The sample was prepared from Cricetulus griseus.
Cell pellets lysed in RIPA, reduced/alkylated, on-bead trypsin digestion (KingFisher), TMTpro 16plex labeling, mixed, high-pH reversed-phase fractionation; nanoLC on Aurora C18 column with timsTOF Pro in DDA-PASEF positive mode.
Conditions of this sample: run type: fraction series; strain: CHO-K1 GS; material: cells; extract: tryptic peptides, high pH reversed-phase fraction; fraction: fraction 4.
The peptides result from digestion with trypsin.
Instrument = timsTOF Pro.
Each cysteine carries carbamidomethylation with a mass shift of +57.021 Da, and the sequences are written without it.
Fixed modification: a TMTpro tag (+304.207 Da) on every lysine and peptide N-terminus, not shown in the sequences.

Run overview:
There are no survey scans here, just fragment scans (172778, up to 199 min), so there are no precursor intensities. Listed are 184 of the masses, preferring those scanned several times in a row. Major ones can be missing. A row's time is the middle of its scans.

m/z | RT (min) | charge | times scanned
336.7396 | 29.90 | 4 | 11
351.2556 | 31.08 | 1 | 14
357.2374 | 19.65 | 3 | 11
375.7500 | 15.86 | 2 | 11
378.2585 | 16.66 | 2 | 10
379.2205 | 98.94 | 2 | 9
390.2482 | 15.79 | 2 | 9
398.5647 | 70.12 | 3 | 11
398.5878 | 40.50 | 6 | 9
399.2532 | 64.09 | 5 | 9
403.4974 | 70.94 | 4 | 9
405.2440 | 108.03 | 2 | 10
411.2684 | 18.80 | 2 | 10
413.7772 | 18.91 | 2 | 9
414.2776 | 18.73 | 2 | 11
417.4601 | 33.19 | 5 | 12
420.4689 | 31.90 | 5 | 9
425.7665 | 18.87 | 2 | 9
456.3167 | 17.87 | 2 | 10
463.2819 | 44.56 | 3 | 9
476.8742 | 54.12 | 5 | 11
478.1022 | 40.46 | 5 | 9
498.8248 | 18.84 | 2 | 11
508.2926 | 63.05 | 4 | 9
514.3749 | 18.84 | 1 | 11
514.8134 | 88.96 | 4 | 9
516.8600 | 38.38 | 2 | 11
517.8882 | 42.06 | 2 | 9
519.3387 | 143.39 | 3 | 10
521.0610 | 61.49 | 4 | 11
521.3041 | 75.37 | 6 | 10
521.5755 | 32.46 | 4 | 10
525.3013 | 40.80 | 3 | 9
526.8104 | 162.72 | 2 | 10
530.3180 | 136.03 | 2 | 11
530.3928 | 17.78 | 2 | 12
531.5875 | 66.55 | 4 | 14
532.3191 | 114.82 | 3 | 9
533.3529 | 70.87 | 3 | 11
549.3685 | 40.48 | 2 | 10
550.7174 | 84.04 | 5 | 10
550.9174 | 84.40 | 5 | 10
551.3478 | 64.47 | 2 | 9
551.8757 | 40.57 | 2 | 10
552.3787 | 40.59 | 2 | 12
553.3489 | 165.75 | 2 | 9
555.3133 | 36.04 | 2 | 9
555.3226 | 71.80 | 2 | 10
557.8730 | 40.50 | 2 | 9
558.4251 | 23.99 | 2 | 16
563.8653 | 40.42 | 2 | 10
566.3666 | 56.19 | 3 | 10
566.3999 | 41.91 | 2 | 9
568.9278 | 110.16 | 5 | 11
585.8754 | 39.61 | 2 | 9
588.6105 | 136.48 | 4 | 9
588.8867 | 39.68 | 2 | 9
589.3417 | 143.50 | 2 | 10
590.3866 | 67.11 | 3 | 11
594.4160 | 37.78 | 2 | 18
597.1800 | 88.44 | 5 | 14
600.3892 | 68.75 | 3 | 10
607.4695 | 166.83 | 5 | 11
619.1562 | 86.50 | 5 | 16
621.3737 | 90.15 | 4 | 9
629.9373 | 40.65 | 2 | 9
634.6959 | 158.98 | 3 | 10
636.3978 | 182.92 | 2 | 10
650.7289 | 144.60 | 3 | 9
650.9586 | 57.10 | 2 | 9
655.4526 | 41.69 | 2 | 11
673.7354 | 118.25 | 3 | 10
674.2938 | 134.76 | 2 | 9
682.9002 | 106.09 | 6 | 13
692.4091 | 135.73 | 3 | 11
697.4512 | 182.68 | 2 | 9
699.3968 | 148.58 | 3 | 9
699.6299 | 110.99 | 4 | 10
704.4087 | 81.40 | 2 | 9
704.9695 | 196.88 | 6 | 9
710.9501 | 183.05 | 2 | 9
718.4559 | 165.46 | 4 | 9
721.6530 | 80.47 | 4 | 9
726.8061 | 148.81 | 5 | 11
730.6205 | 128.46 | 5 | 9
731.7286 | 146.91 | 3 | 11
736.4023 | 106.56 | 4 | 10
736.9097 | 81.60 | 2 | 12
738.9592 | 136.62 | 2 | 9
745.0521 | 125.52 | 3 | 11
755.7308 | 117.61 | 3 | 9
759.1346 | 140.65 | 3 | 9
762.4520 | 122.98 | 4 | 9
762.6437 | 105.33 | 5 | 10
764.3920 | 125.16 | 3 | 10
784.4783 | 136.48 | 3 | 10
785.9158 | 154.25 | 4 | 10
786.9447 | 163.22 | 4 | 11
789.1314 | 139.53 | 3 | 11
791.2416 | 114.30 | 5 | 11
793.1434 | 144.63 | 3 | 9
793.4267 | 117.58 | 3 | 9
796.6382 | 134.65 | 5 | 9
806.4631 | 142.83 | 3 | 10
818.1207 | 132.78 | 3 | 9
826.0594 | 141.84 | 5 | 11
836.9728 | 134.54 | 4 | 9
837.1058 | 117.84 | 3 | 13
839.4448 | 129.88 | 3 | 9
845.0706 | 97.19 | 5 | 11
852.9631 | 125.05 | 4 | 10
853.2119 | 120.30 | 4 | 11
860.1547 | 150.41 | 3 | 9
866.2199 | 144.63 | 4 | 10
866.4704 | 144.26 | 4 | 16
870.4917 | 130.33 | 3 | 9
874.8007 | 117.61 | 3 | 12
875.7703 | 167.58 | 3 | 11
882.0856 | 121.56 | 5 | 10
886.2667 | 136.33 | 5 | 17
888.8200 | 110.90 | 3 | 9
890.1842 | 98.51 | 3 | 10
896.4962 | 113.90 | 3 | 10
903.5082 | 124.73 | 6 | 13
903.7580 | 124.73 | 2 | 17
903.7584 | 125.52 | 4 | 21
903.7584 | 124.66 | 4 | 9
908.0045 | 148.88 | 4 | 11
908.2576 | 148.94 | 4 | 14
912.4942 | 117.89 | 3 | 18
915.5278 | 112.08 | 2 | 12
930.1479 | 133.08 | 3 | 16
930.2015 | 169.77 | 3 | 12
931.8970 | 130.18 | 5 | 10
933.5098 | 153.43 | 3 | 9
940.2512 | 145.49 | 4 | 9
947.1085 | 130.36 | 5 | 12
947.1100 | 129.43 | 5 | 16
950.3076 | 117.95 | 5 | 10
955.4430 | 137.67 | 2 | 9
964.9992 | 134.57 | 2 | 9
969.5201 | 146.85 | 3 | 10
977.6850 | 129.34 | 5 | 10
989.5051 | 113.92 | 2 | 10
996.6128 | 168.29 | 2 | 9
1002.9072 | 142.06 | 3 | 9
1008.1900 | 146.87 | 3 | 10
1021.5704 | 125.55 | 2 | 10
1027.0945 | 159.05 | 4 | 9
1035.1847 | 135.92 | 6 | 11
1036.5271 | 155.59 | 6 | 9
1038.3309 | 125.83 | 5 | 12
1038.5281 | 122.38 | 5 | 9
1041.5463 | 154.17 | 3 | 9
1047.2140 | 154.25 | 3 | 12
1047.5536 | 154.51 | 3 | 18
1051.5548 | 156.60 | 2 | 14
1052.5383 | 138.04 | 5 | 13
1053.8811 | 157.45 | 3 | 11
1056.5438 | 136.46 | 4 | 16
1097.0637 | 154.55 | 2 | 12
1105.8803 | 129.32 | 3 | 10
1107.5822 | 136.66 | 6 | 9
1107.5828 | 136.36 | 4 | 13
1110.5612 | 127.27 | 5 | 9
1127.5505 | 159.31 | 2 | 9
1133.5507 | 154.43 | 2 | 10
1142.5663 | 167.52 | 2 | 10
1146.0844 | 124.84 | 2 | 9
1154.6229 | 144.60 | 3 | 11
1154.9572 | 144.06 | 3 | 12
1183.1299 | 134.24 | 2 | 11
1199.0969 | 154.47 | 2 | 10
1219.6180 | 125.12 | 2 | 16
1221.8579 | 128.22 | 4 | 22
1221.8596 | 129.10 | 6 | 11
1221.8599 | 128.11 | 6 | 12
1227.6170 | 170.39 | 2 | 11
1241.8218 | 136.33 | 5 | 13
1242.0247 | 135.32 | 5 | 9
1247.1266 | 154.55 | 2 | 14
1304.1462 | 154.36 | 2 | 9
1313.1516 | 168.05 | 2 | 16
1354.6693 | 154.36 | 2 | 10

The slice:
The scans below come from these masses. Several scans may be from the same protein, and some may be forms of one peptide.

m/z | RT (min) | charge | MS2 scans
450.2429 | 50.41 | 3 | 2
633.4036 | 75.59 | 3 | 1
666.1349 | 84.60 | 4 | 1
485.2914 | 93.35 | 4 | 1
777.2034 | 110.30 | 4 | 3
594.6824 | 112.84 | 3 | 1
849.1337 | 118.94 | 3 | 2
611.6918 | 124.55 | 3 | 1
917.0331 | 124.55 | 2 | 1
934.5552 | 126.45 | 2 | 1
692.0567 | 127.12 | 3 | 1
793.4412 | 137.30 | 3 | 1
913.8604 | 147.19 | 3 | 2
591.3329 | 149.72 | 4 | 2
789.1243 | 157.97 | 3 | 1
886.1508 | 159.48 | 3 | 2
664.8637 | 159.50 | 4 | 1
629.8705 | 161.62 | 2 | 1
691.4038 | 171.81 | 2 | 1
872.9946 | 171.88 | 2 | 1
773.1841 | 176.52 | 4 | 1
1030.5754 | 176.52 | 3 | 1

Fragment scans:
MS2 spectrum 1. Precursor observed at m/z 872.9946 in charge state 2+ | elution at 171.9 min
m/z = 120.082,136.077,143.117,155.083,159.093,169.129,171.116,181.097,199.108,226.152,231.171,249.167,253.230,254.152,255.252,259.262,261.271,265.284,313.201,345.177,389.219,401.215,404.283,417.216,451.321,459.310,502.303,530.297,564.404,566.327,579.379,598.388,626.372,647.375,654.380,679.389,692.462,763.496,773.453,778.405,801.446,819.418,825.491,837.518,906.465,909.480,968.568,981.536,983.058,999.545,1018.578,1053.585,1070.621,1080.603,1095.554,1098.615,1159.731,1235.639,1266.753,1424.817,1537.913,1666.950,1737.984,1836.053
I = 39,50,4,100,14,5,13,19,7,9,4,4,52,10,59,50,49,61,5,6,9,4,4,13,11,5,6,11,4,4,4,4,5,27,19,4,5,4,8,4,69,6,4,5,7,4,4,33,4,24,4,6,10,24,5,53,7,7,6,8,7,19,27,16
Assigned peaks:
* 231.171 = y_2 +IV
* 647.375 = y_6
* 404.283 = b_1 +V
* 654.380 = b_3 +SY
* 801.446 = b_4 +F
* 999.545 = b_6 +PT
* 1098.615 = b_7 +V
* 981.536 = b_6-H2O
* 1080.603 = b_7-H2O
* 773.453 = a_4
* 1070.621 = a_7
* 254.152 = internal-VPG
* 417.216 = internal-PGVY
* 530.297 = internal-PGVYI
* 120.082 = F immonium
* 136.077 = Y immonium
Rank 1: VSYFPTVPGVYIV, probability 99%

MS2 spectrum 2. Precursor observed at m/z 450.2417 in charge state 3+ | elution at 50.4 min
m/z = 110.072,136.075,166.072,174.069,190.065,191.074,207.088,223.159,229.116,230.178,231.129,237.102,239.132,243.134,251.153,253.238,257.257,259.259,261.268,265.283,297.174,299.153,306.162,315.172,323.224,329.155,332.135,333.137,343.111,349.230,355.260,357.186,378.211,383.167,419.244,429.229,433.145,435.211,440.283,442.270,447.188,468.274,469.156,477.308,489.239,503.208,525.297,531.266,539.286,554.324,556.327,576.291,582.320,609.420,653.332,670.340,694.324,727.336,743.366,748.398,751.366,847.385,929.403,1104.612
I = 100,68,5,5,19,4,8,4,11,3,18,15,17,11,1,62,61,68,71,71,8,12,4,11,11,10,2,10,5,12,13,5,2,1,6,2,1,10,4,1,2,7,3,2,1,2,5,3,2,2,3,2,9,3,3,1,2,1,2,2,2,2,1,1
Assigned peaks:
* 306.162 = y_2 +MR
* 419.244 = y_3 +I
* 670.340 = y_5 +NH
* 468.274 = b_1 +Y
* 525.297 = b_2 +G
* 582.320 = b_3 +G
* 539.286 = y_4-NH3
* 440.283 = a_1
* 554.324 = a_3
* 110.072 = H immonium
* 136.075 = Y immonium
Rank 1: YGGPNHIMR, probability 98%

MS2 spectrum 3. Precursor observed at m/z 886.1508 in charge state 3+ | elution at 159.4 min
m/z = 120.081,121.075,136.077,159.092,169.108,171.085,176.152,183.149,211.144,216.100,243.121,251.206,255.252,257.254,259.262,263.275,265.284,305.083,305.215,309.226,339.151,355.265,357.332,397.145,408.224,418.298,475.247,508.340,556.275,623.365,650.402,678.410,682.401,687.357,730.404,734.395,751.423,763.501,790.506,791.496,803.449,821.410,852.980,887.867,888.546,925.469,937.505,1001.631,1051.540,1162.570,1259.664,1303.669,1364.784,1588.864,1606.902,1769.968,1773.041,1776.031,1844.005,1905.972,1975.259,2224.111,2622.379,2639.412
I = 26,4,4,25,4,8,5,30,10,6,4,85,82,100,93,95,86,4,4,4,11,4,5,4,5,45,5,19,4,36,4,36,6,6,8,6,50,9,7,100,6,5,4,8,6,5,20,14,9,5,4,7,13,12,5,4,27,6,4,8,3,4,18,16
Assigned peaks:
* 508.340 = y_2 +GK
* 623.365 = y_3 +D
* 751.423 = y_4 +Q
* 937.505 = y_5 +W
* 1051.540 = y_6 +N
* 418.298 = b_1 +I
* 678.410 = b_3 +PY
* 791.496 = b_4 +L
* 888.546 = b_5 +P
* 1001.631 = b_6 +I
* 734.395 = y_4-NH3
* 1162.570 = y_7-NH3
* 1588.864 = b_11-NH3
* 763.501 = a_4
* 120.081 = F immonium
* 136.077 = Y immonium
* 159.092 = W immonium
* 305.215 = intact tag
Rank 1: IPYLPITNFNQNWQDGK, probability 99%

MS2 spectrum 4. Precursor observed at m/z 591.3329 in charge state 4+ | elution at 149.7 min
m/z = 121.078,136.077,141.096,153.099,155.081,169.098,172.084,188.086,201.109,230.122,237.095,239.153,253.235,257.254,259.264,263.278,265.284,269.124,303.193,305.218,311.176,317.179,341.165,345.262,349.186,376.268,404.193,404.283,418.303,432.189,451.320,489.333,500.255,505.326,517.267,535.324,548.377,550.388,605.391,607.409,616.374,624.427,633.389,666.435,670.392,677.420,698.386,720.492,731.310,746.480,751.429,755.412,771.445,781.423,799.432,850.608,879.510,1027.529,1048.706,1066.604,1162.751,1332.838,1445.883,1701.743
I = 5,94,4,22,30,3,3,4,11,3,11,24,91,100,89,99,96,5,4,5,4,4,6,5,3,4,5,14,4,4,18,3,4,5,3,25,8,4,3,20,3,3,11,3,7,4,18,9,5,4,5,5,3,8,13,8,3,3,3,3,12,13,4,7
Assigned peaks:
* 451.320 = y_1 +K
* 550.388 = y_2 +V
* 607.409 = y_3 +G
* 720.492 = y_4 +I
* 404.283 = b_1 +V
* 535.324 = b_2 +M
* 698.386 = b_3 +Y
* 799.432 = b_4 +T
* 1027.529 = b_6 +PM
* 781.423 = b_4-H2O
* 670.392 = a_3
* 269.124 = internal-PGN
* 432.189 = internal-PGNY
* 136.077 = Y immonium
Rank 1: VMYTPMAPGNYLIGVK, probability 99%

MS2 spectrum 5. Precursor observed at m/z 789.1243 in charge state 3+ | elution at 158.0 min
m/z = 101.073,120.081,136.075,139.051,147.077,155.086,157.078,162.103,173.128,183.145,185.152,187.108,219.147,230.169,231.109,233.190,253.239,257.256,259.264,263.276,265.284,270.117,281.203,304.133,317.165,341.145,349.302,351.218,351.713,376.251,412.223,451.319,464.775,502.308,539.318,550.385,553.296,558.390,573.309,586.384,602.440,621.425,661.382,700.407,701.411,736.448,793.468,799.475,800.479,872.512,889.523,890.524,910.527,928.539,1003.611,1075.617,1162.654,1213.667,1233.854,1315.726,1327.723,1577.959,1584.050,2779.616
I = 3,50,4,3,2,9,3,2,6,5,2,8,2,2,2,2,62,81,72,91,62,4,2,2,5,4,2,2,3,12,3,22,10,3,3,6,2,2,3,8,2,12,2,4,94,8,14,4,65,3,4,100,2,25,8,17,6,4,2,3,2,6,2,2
Assigned peaks:
* 451.319 = y_1 +K
* 550.385 = y_2 +V
* 621.425 = y_3 +A
* 736.448 = y_4 +D
* 793.468 = y_5 +G
* 890.524 = y_6 +P
* 1003.611 = y_7 +L
* 502.308 = y_7++
* 376.251 = b_1 +A
* 586.384 = b_3 +PL
* 701.411 = b_4 +D
* 800.479 = b_5 +V
* 928.539 = b_6 +Q
* 1075.617 = b_7 +F
* 1162.654 = b_8 +S
* 872.512 = y_6-H2O
* 910.527 = b_6-H2O
* 558.390 = a_3
* 341.145 = internal-PGDA
* 553.296 = internal-PLDVQ
* 120.081 = F immonium
Rank 1: APLDVQFSSLLPGDAVK, probability 99%

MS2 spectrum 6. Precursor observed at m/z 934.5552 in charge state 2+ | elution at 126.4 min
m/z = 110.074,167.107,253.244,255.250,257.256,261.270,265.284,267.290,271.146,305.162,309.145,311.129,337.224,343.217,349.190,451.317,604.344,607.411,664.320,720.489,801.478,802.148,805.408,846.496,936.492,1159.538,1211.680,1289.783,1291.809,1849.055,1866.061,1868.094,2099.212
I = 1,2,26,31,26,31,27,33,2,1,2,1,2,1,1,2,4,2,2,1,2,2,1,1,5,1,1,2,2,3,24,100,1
Compared with scan 4, the neutral mass is about 494.21 Da lighter. Shared peaks include that scan's y_1, y_3 and y_4.
Assigned peaks:
* 451.317 = y_1 +K
* 607.411 = y_3 +GV
* 720.489 = y_4 +I
* 604.344 = b_3 +PMA
* 1868.094 = p
Rank 1: PMAPGNYLIGVK, probability 75%

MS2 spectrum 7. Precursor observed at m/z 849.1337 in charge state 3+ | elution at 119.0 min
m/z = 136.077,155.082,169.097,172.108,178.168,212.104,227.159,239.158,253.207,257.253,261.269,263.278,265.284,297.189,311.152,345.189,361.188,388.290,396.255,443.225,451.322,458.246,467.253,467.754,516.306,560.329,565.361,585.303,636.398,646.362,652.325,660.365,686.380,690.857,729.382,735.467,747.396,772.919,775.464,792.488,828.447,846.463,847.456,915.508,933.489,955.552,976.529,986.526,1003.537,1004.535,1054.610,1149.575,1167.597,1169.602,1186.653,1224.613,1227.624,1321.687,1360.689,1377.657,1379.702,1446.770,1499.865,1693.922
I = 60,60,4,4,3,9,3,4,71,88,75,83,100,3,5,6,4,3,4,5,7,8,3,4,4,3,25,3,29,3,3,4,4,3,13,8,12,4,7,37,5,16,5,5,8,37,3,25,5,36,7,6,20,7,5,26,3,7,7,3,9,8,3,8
Assigned peaks:
* 451.322 = y_1 +K
* 565.361 = y_2 +N
* 636.398 = y_3 +A
* 735.467 = y_4 +V
* 792.488 = y_5 +G
* 955.552 = y_6 +Y
* 1054.610 = y_7 +V
* 516.306 = b_2 +PN
* 660.365 = b_4 +SG
* 747.396 = b_5 +S
* 846.463 = b_6 +V
* 933.489 = b_7 +S
* 1004.535 = b_8 +A
* 1167.597 = b_9 +Y
* 1224.613 = b_10 +G
* 1321.687 = b_11 +P
* 775.464 = y_5-NH3
* 729.382 = b_5-H2O
* 828.447 = b_6-H2O
* 986.526 = b_8-H2O
* 1149.575 = b_9-H2O
* 1360.689 = b_12-H2O
* 212.104 = internal-GPG
* 136.077 = Y immonium
Rank 1: PNSGSVSAYGPGLVYGVANK, probability 99%

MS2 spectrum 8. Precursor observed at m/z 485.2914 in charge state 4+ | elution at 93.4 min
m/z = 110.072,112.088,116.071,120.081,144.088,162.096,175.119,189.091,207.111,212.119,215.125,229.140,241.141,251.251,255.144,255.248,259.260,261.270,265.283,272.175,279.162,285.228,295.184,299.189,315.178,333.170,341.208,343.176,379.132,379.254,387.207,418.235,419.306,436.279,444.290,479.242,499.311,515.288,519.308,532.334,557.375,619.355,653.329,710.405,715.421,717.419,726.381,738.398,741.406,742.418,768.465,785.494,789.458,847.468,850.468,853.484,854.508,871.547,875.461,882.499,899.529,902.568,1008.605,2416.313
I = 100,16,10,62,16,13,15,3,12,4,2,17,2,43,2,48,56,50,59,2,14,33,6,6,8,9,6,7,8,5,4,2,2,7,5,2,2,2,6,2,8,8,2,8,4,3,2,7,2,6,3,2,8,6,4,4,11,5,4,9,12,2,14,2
Assigned peaks:
* 175.119 = y_1 +R
* 272.175 = y_2 +P
* 532.334 = y_4 +FI
* 619.355 = y_5 +S
* 789.458 = y_7 +GI
* 785.494 = b_4
* 899.529 = b_5 +N
* 882.499 = b_13++
* 255.144 = y_2-NH3
* 515.288 = y_4-NH3
* 715.421 = y_6-NH3
* 557.375 = b_2-NH3
* 768.465 = b_4-NH3
* 871.547 = a_5
* 110.072 = H immonium
* 112.088 = R-NH3 immonium
* 120.081 = F immonium
Rank 1: RLPNNHIGISFIPR, probability 99%

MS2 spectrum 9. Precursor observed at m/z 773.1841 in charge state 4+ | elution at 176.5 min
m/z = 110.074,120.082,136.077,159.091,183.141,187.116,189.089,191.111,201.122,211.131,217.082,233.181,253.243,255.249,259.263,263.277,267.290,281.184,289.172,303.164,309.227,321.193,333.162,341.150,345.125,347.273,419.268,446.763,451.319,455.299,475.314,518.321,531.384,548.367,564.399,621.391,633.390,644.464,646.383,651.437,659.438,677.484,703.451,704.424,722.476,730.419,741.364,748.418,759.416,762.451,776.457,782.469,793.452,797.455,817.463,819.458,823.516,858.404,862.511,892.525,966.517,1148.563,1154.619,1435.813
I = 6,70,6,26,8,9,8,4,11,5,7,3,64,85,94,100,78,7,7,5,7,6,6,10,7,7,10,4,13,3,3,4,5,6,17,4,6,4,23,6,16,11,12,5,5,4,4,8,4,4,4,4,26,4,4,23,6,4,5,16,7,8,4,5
Assigned peaks:
* 451.319 = y_1 +K
* 564.399 = y_2 +I
* 651.437 = y_3 +S
* 722.476 = y_4 +A
* 823.516 = y_5 +T
* 475.314 = b_2 +LG
* 633.390 = b_4 +SA
* 704.424 = b_5 +A
* 819.458 = b_6 +D
* 966.517 = b_7 +F
* 1435.813 = y_11-H2O
* 120.082 = F immonium
Rank 1: LGSAADFLLDISETDLSTLTASIK, probability 90%

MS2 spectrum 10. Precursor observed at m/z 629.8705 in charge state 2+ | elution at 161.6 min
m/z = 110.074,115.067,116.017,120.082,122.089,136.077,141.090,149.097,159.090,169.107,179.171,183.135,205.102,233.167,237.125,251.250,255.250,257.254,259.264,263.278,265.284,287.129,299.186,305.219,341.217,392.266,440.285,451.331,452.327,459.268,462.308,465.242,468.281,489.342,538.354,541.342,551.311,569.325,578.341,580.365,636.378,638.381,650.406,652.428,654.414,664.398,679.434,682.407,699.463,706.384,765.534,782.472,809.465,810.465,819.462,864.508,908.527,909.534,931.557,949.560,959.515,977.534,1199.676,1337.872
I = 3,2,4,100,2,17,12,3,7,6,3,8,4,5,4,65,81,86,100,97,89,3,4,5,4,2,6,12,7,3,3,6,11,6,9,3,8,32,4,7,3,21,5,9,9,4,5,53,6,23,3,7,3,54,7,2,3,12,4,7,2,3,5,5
Assigned peaks:
* 237.125 = y_2 +FA
* 468.281 = b_1 +Y
* 569.325 = b_2 +T
* 682.407 = b_3 +I
* 810.465 = b_4 +Q
* 909.534 = b_5 +V
* 551.311 = b_2-H2O
* 664.398 = b_3-H2O
* 440.285 = a_1
* 654.414 = a_3
* 782.472 = a_4
* 341.217 = internal-IQV
* 120.082 = F immonium
* 136.077 = Y immonium
Rank 1: YTIQVLFA, probability 98%

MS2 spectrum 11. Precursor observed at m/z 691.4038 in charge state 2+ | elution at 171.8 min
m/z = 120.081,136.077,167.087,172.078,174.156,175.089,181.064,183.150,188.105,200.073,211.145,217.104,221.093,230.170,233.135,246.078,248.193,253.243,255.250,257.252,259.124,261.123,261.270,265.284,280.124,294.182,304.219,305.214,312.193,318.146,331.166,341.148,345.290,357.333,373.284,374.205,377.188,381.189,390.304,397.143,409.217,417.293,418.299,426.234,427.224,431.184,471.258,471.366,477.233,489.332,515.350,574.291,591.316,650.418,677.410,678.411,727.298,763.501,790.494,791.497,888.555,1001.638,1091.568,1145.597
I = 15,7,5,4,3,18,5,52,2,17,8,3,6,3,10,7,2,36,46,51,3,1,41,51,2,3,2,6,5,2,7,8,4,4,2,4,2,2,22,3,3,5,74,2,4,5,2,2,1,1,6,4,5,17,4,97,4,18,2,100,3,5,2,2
Relative to scan 3, the neutral mass is about 1274.64 Da lighter. The peaks in common include that scan's b_1, b_3, b_4, b_5 and b_6.
Assigned peaks:
* 280.124 = y_2 +NF
* 591.316 = y_5 +PIT
* 418.299 = b_1 +I
* 515.350 = b_2 +P
* 678.411 = b_3 +Y
* 791.497 = b_4 +L
* 888.555 = b_5 +P
* 1001.638 = b_6 +I
* 477.233 = y_4-NH3
* 574.291 = y_5-NH3
* 390.304 = a_1
* 650.418 = a_3
* 763.501 = a_4
* 183.150 = internal-LP-CO
* 211.145 = internal-LP
* 261.123 = internal-PY
* 294.182 = internal-PIT-H2O
* 312.193 = internal-PIT
* 374.205 = internal-PYL
* 426.234 = internal-PITN
* 471.258 = internal-PYLP
* 120.081 = F immonium
* 136.077 = Y immonium
* 305.214 = intact tag
Rank 1: IPYLPITNF, probability 98%

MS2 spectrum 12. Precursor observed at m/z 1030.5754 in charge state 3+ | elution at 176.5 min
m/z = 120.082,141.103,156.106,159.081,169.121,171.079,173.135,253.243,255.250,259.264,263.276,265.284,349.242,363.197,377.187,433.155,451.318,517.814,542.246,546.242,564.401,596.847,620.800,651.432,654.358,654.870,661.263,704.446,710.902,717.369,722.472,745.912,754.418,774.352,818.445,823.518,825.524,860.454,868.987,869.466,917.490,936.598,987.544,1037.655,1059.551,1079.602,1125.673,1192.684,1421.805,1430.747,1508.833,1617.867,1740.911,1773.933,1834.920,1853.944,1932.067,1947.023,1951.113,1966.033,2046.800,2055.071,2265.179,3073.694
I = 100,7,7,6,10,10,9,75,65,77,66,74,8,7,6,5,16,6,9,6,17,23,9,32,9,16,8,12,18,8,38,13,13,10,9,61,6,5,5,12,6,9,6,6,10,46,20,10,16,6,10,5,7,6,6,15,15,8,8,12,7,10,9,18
The same neutral mass as scan 9, in a different charge state and at about the same time. The peaks in common include that scan's y_1, y_2, y_3, y_4 and y_5.
Assigned peaks:
* 451.318 = y_1 +K
* 564.401 = y_2 +I
* 651.432 = y_3 +S
* 722.472 = y_4 +A
* 823.518 = y_5 +T
* 936.598 = y_6 +L
* 1037.655 = y_7 +T
* 1079.602 = b_8
* 1192.684 = b_9 +L
* 1966.033 = b_16
* 1834.920 = b_15-H2O
* 433.155 = internal-SETD
* 120.082 = F immonium
Rank 1: LGSAADFLLDISETDLSTLTASIK, probability 90%

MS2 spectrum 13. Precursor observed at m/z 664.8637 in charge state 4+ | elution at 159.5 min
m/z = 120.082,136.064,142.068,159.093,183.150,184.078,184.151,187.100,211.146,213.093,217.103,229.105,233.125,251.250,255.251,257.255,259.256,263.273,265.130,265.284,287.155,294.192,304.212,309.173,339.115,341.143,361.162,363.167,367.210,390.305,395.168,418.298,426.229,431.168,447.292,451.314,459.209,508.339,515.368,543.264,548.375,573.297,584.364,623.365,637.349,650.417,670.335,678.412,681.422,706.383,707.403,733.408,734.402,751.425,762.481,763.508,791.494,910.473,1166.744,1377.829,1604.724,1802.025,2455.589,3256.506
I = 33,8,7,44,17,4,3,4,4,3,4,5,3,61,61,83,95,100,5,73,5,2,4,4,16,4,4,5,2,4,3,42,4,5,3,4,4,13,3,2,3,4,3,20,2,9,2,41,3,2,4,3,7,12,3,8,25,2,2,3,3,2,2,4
Same neutral mass as scan 3, in a different charge state and at about the same time. The peaks in common include scan 3's b_1, b_3, b_4, y_2, y_3 and y_4.
Assigned peaks:
* 451.314 = y_1 +K
* 508.339 = y_2 +G
* 623.365 = y_3 +D
* 751.425 = y_4 +Q
* 418.298 = b_1 +I
* 678.412 = b_3 +PY
* 791.494 = b_4 +L
* 733.408 = y_4-H2O
* 734.402 = y_4-NH3
* 367.210 = y_4-H2O++
* 390.305 = a_1
* 650.417 = a_3
* 363.167 = internal-TNF
* 573.297 = internal-PITNF
* 120.082 = F immonium
* 159.093 = W immonium
Rank 1: IPYLPITNFNQNWQDGK, probability 90%

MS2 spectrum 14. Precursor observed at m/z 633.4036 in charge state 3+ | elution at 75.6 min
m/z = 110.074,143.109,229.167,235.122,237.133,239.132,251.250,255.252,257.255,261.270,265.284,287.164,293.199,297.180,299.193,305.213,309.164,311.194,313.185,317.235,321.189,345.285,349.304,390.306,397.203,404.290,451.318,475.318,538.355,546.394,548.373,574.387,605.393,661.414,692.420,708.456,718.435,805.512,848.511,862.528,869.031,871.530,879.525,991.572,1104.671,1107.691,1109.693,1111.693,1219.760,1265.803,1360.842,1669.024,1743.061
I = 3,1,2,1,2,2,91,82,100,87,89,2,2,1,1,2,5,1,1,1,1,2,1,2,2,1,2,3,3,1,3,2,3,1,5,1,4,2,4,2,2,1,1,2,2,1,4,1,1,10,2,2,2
Assigned peaks:
* 451.318 = y_1 +K
* 538.355 = y_2 +S
* 708.456 = y_4 +GL
* 805.512 = y_5 +P
* 862.528 = y_6 +G
* 991.572 = y_7 +E
* 1360.842 = b_8
* 305.213 = intact tag
Rank 1: VKAEGPGLSK, probability 90%
Likely interfering peptide: IGVSGPK (2+), giving b_2 475.318, y_2 548.373, b_3 574.387, y_3 605.393, y_4 692.420, y_6 848.511

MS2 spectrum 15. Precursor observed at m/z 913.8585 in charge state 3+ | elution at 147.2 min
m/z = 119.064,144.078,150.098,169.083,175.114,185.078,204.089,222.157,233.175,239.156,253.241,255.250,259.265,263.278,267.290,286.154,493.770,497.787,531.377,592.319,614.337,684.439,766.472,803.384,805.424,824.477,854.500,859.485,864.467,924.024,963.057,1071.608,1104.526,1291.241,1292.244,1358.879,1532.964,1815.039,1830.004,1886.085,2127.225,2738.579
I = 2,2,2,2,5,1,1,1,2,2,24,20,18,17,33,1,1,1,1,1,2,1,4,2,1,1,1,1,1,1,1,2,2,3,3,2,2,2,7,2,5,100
Assigned peaks:
* 854.500 = y_8
* 766.472 = y_12++
* 924.024 = y_15++ +TVD
* 531.377 = b_2 +IL
* 1815.039 = b_11
* 1886.085 = b_12 +A
* 2127.225 = b_15 +GLA
* 1830.004 = y_15-NH3
* 963.057 = b_13-H2O++
Rank 1: ILQSFTVDSSKAGLAPLEVR, probability 90%

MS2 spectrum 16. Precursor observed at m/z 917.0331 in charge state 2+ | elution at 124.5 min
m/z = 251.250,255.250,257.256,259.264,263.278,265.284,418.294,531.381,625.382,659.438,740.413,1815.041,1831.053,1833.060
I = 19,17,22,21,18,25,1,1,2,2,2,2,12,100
Assigned peaks:
* 625.382 = y_3 +SSK
* 740.413 = y_4 +D
* 418.294 = b_1 +I
* 531.381 = b_2 +L
* 659.438 = b_3 +Q
* 1833.060 = p
Rank 1: ILQSFTVDSSK, probability 90%

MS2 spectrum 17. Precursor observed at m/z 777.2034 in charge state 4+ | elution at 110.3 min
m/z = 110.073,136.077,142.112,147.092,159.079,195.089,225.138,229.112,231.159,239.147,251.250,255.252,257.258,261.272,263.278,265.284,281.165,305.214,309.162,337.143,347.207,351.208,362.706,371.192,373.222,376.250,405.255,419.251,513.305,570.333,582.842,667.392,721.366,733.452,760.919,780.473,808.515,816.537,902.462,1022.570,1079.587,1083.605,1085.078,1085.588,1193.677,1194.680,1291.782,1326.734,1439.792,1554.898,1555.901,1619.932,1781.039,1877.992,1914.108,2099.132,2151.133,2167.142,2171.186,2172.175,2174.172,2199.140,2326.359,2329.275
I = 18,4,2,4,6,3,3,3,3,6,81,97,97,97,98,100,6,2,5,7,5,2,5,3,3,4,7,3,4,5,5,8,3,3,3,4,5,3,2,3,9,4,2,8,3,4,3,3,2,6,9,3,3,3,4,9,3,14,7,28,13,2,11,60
Assigned peaks:
* 780.473 = y_4
* 1914.108 = y_12
* 376.250 = b_1 +A
* 513.305 = b_2 +H
* 570.333 = b_3 +G
* 667.392 = b_4 +P
* 362.706 = b_5++ +G
* 419.251 = b_6++ +L
* 1022.570 = b_8 +QG
* 1079.587 = b_9 +G
* 1781.039 = b_13
* 2326.359 = b_18
* 110.073 = H immonium
* 305.214 = intact tag
Rank 1: AHGPGLQGGLVGKPAEFTIDTK, probability 90%

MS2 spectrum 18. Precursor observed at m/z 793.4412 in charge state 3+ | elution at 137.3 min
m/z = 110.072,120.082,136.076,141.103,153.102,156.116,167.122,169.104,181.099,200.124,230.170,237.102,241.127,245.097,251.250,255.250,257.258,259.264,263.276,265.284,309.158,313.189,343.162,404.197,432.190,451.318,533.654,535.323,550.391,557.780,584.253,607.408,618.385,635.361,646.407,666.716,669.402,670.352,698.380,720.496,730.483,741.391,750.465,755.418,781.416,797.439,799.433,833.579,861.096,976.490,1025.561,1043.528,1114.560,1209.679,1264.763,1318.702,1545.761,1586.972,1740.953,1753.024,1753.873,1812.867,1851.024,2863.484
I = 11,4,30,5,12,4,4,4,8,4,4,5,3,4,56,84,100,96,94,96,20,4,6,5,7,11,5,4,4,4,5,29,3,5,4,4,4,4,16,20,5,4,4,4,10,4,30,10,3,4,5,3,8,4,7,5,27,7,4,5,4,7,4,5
Relative to scan 4, the neutral mass is about 16.00 Da heavier. Recurring here: scan 4's b_2, b_3, b_4, y_1, y_2, y_3 and y_4. Shifted by that mass: scan 4's b_6 to 1043.528.
Assigned peaks:
* 451.318 = y_1 +K
* 550.391 = y_2 +V
* 607.408 = y_3 +G
* 720.496 = y_4 +I
* 833.579 = y_5 +L
* 1264.763 = y_9
* 535.323 = b_2 +VM
* 698.380 = b_3 +Y
* 799.433 = b_4 +T
* 1043.528 = b_6 +PM[Oxidation]
* 1114.560 = b_7 +A
* 1545.761 = b_11
* 781.416 = b_4-H2O
* 1753.873 = b_13-H2O
* 432.190 = internal-PGNY
* 584.253 = internal-PM[Oxidation]APGN
* 136.076 = Y immonium
Rank 1: VMYTPM[Oxidation]APGNYLIGVK, probability 99%

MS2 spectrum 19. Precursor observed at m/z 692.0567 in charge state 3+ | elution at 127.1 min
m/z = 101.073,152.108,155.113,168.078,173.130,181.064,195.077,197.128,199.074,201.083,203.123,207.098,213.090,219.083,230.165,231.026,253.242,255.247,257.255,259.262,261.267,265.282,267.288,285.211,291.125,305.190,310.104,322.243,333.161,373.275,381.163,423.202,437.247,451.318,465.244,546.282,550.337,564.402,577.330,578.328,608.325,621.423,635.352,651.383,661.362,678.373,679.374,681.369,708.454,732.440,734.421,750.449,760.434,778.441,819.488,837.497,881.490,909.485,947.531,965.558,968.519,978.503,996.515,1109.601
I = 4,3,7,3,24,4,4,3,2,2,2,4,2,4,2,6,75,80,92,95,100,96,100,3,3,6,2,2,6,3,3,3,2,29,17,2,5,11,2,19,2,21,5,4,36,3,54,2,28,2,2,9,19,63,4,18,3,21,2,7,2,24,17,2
Assigned peaks:
* 451.318 = y_1 +K
* 564.402 = y_2 +L
* 621.423 = y_3 +G
* 708.454 = y_4 +S
* 837.497 = y_5 +E
* 965.558 = y_6 +Q
* 465.244 = b_1 +C
* 578.328 = b_2 +L
* 679.374 = b_3 +T
* 778.441 = b_4 +V
* 909.485 = b_5 +M
* 996.515 = b_6 +S
* 1109.601 = b_7 +L
* 819.488 = y_5-H2O
* 661.362 = b_3-H2O
* 760.434 = b_4-H2O
* 978.503 = b_6-H2O
* 437.247 = a_1
* 550.337 = a_2
* 651.383 = a_3
* 750.449 = a_4
* 881.490 = a_5
* 968.519 = a_6
Rank 1: CLTVMSLQESGLK, probability 99%

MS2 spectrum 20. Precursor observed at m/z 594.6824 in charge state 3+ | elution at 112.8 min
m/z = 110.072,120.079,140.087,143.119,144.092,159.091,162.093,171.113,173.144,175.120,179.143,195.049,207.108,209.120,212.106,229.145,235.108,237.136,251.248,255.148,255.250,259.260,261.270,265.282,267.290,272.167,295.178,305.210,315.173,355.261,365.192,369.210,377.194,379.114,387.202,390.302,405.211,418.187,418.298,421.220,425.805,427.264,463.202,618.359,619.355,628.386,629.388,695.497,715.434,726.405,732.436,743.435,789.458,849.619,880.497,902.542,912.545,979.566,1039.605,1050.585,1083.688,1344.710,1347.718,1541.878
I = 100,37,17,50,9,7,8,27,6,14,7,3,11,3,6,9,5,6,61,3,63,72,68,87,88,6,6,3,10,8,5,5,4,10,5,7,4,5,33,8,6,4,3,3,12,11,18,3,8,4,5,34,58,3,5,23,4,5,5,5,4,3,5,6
Compared with scan 8, this peptide measures about 156.11 Da lighter. Shared peaks include scan 8's y_1, y_2, y_5 and y_7. Shifted by that mass: scan 8's b_4 to 629.388 (b_3 here), b_5 to 743.435 (b_4 here).
Assigned peaks:
* 175.120 = y_1 +R
* 272.167 = y_2 +P
* 619.355 = y_5 +SFI
* 732.436 = y_6 +I
* 789.458 = y_7 +G
* 902.542 = y_8 +I
* 1039.605 = y_9 +H
* 418.298 = b_1 +L
* 629.388 = b_3 +PN
* 743.435 = b_4 +N
* 880.497 = b_5 +H
* 1050.585 = b_7 +IG
* 255.148 = y_2-NH3
* 1347.718 = y_12-NH3
* 726.405 = b_4-NH3
* 390.302 = a_1
* 365.192 = internal-NHI
* 405.211 = internal-GISF
* 463.202 = internal-PNNH
* 110.072 = H immonium
* 120.079 = F immonium
Rank 1: LPNNHIGISFIPR, probability 99%

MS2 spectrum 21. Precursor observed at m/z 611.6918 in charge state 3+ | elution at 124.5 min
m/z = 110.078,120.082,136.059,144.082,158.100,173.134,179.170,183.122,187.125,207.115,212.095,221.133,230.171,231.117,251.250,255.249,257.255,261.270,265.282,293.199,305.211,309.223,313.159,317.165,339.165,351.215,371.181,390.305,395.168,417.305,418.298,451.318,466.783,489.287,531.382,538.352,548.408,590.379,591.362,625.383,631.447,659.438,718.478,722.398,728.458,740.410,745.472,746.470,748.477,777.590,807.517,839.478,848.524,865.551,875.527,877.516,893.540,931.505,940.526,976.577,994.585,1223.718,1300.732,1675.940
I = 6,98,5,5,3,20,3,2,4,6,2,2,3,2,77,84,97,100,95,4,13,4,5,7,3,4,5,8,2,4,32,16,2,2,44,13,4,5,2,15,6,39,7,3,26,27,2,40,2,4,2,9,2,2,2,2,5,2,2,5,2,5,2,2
Same neutral mass as scan 16, at another charge and at about the same time. The peaks in common include scan 16's b_1, b_2, b_3, y_3 and y_4.
Assigned peaks:
* 451.318 = y_1 +K
* 538.352 = y_2 +S
* 625.383 = y_3 +S
* 740.410 = y_4 +D
* 839.478 = y_5 +V
* 940.526 = y_6 +T
* 418.298 = b_1 +I
* 531.382 = b_2 +L
* 659.438 = b_3 +Q
* 746.470 = b_4 +S
* 893.540 = b_5 +F
* 994.585 = b_6 +T
* 722.398 = y_4-H2O
* 728.458 = b_4-H2O
* 875.527 = b_5-H2O
* 976.577 = b_6-H2O
* 390.305 = a_1
* 631.447 = a_3
* 718.478 = a_4
* 865.551 = a_5
* 120.082 = F immonium
Rank 1: ILQSFTVDSSK, probability 99%

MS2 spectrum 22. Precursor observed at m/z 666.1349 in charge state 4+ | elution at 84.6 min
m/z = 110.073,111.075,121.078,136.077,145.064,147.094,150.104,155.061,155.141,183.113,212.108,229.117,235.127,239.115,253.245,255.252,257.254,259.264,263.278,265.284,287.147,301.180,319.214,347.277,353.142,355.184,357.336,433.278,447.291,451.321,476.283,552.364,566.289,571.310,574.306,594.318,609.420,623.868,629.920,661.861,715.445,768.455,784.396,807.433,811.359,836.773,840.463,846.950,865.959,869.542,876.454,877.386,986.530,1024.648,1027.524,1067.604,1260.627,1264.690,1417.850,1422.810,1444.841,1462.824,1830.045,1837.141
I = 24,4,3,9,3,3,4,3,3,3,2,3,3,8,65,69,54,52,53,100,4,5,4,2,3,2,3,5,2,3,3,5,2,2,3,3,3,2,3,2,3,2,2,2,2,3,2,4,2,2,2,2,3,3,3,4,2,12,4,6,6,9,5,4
Assigned peaks:
* 451.321 = y_1 +K
* 552.364 = y_2 +T
* 715.445 = y_3 +Y
* 1830.045 = y_10
* 433.278 = b_2 +AG
* 1462.824 = b_9
* 623.868 = b_7-H2O++
* 1444.841 = b_9-H2O
* 110.073 = H immonium
* 136.077 = Y immonium
* 111.075 = H immonium iso1
Rank 1: AGVENGKPTHFTVYTK, probability 90%

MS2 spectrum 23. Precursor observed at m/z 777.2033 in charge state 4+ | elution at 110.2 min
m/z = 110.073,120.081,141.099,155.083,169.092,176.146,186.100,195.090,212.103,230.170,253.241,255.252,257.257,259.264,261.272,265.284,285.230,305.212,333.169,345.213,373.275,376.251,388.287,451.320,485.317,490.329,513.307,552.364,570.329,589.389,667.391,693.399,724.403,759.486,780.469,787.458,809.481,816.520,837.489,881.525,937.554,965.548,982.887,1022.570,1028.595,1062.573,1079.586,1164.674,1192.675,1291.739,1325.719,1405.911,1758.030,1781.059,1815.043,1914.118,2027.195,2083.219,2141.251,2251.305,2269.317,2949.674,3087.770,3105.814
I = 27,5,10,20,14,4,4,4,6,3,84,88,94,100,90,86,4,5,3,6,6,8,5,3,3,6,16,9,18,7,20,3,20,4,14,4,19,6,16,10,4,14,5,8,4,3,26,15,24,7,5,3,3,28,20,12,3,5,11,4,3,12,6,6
Same precursor as scan 17 and at about the same time. Shared peaks include scan 17's b_2, b_3, b_4, b_8, b_9, b_13, y_4 and y_12.
Assigned peaks:
* 451.320 = y_1 +K
* 552.364 = y_2 +T
* 780.469 = y_4 +ID
* 881.525 = y_5 +T
* 1028.595 = y_6 +F
* 1325.719 = y_9 +PAE
* 1758.030 = y_10 +K
* 1815.043 = y_11 +G
* 1914.118 = y_12 +V
* 2027.195 = y_13 +L
* 2141.251 = y_15 +GG
* 2269.317 = y_16 +Q
* 376.251 = b_1 +A
* 513.307 = b_2 +H
* 570.329 = b_3 +G
* 667.391 = b_4 +P
* 724.403 = b_5 +G
* 837.489 = b_6 +L
* 965.548 = b_7 +Q
* 1022.570 = b_8 +G
* 1079.586 = b_9 +G
* 1192.675 = b_10 +L
* 1291.739 = b_11 +V
* 1781.059 = b_13 +GK
* 693.399 = b_16+++ +PAE
* 2251.305 = y_16-H2O
* 1062.573 = b_9-NH3
* 485.317 = a_2
* 937.554 = a_7
* 1164.674 = a_10
* 212.103 = internal-GPG
* 110.073 = H immonium
* 120.081 = F immonium
* 305.212 = intact tag
Rank 1: AHGPGLQGGLVGKPAEFTIDTK, probability 99%

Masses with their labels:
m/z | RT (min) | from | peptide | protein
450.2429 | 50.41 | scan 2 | YGGPNHIMR | Flnb
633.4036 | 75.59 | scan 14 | VKAEGPGLSK | Flnb
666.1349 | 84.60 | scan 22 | AGVENGKPTHFTVYTK | Flnb
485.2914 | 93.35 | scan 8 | RLPNNHIGISFIPR | Flnb
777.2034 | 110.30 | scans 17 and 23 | AHGPGLQGGLVGKPAEFTIDTK | Flnb
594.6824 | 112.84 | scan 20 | LPNNHIGISFIPR | Flnb
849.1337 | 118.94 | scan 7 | PNSGSVSAYGPGLVYGVANK | Flnb
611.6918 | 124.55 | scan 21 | ILQSFTVDSSK | Flnb
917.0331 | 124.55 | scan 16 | ILQSFTVDSSK | Flnb
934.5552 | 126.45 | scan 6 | PMAPGNYLIGVK (uncertain) | Flnb, if the peptide is right
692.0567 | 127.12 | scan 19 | CLTVMSLQESGLK | Flnb
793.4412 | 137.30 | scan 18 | VMYTPM[Oxidation]APGNYLIGVK | Flnb
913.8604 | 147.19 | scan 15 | ILQSFTVDSSKAGLAPLEVR | Flnb
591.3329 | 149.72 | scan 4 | VMYTPMAPGNYLIGVK | Flnb
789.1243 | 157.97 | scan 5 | APLDVQFSSLLPGDAVK | Flnb
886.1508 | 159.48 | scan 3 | IPYLPITNFNQNWQDGK | Flnb
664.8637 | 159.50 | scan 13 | IPYLPITNFNQNWQDGK | Flnb
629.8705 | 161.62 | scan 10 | YTIQVLFA | Flnb
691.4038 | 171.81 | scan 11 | IPYLPITNF | Flnb
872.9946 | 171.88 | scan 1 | VSYFPTVPGVYIV | Flnb
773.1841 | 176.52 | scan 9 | LGSAADFLLDISETDLSTLTASIK | Flnb
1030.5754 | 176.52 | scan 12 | LGSAADFLLDISETDLSTLTASIK | Flnb

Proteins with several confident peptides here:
- Scans 1, 2, 3, 4, 5, 7, 8, 9, 10, 11, 12, 13, 14, 15, 16, 17, 18, 19, 20, 21, 22 and 23: 17 peptides of Filamin, beta (Flnb, G3HFM4). These scans cover residues 153-169, 819-826, 848-873, 878-894, 1045-1066, 1439-1458, 1819-1838, 1920-1943, 1956-1969, 2059-2071, 2289-2301 and 2440-2464 of its 2602 residues. Scan 6 may belong here too.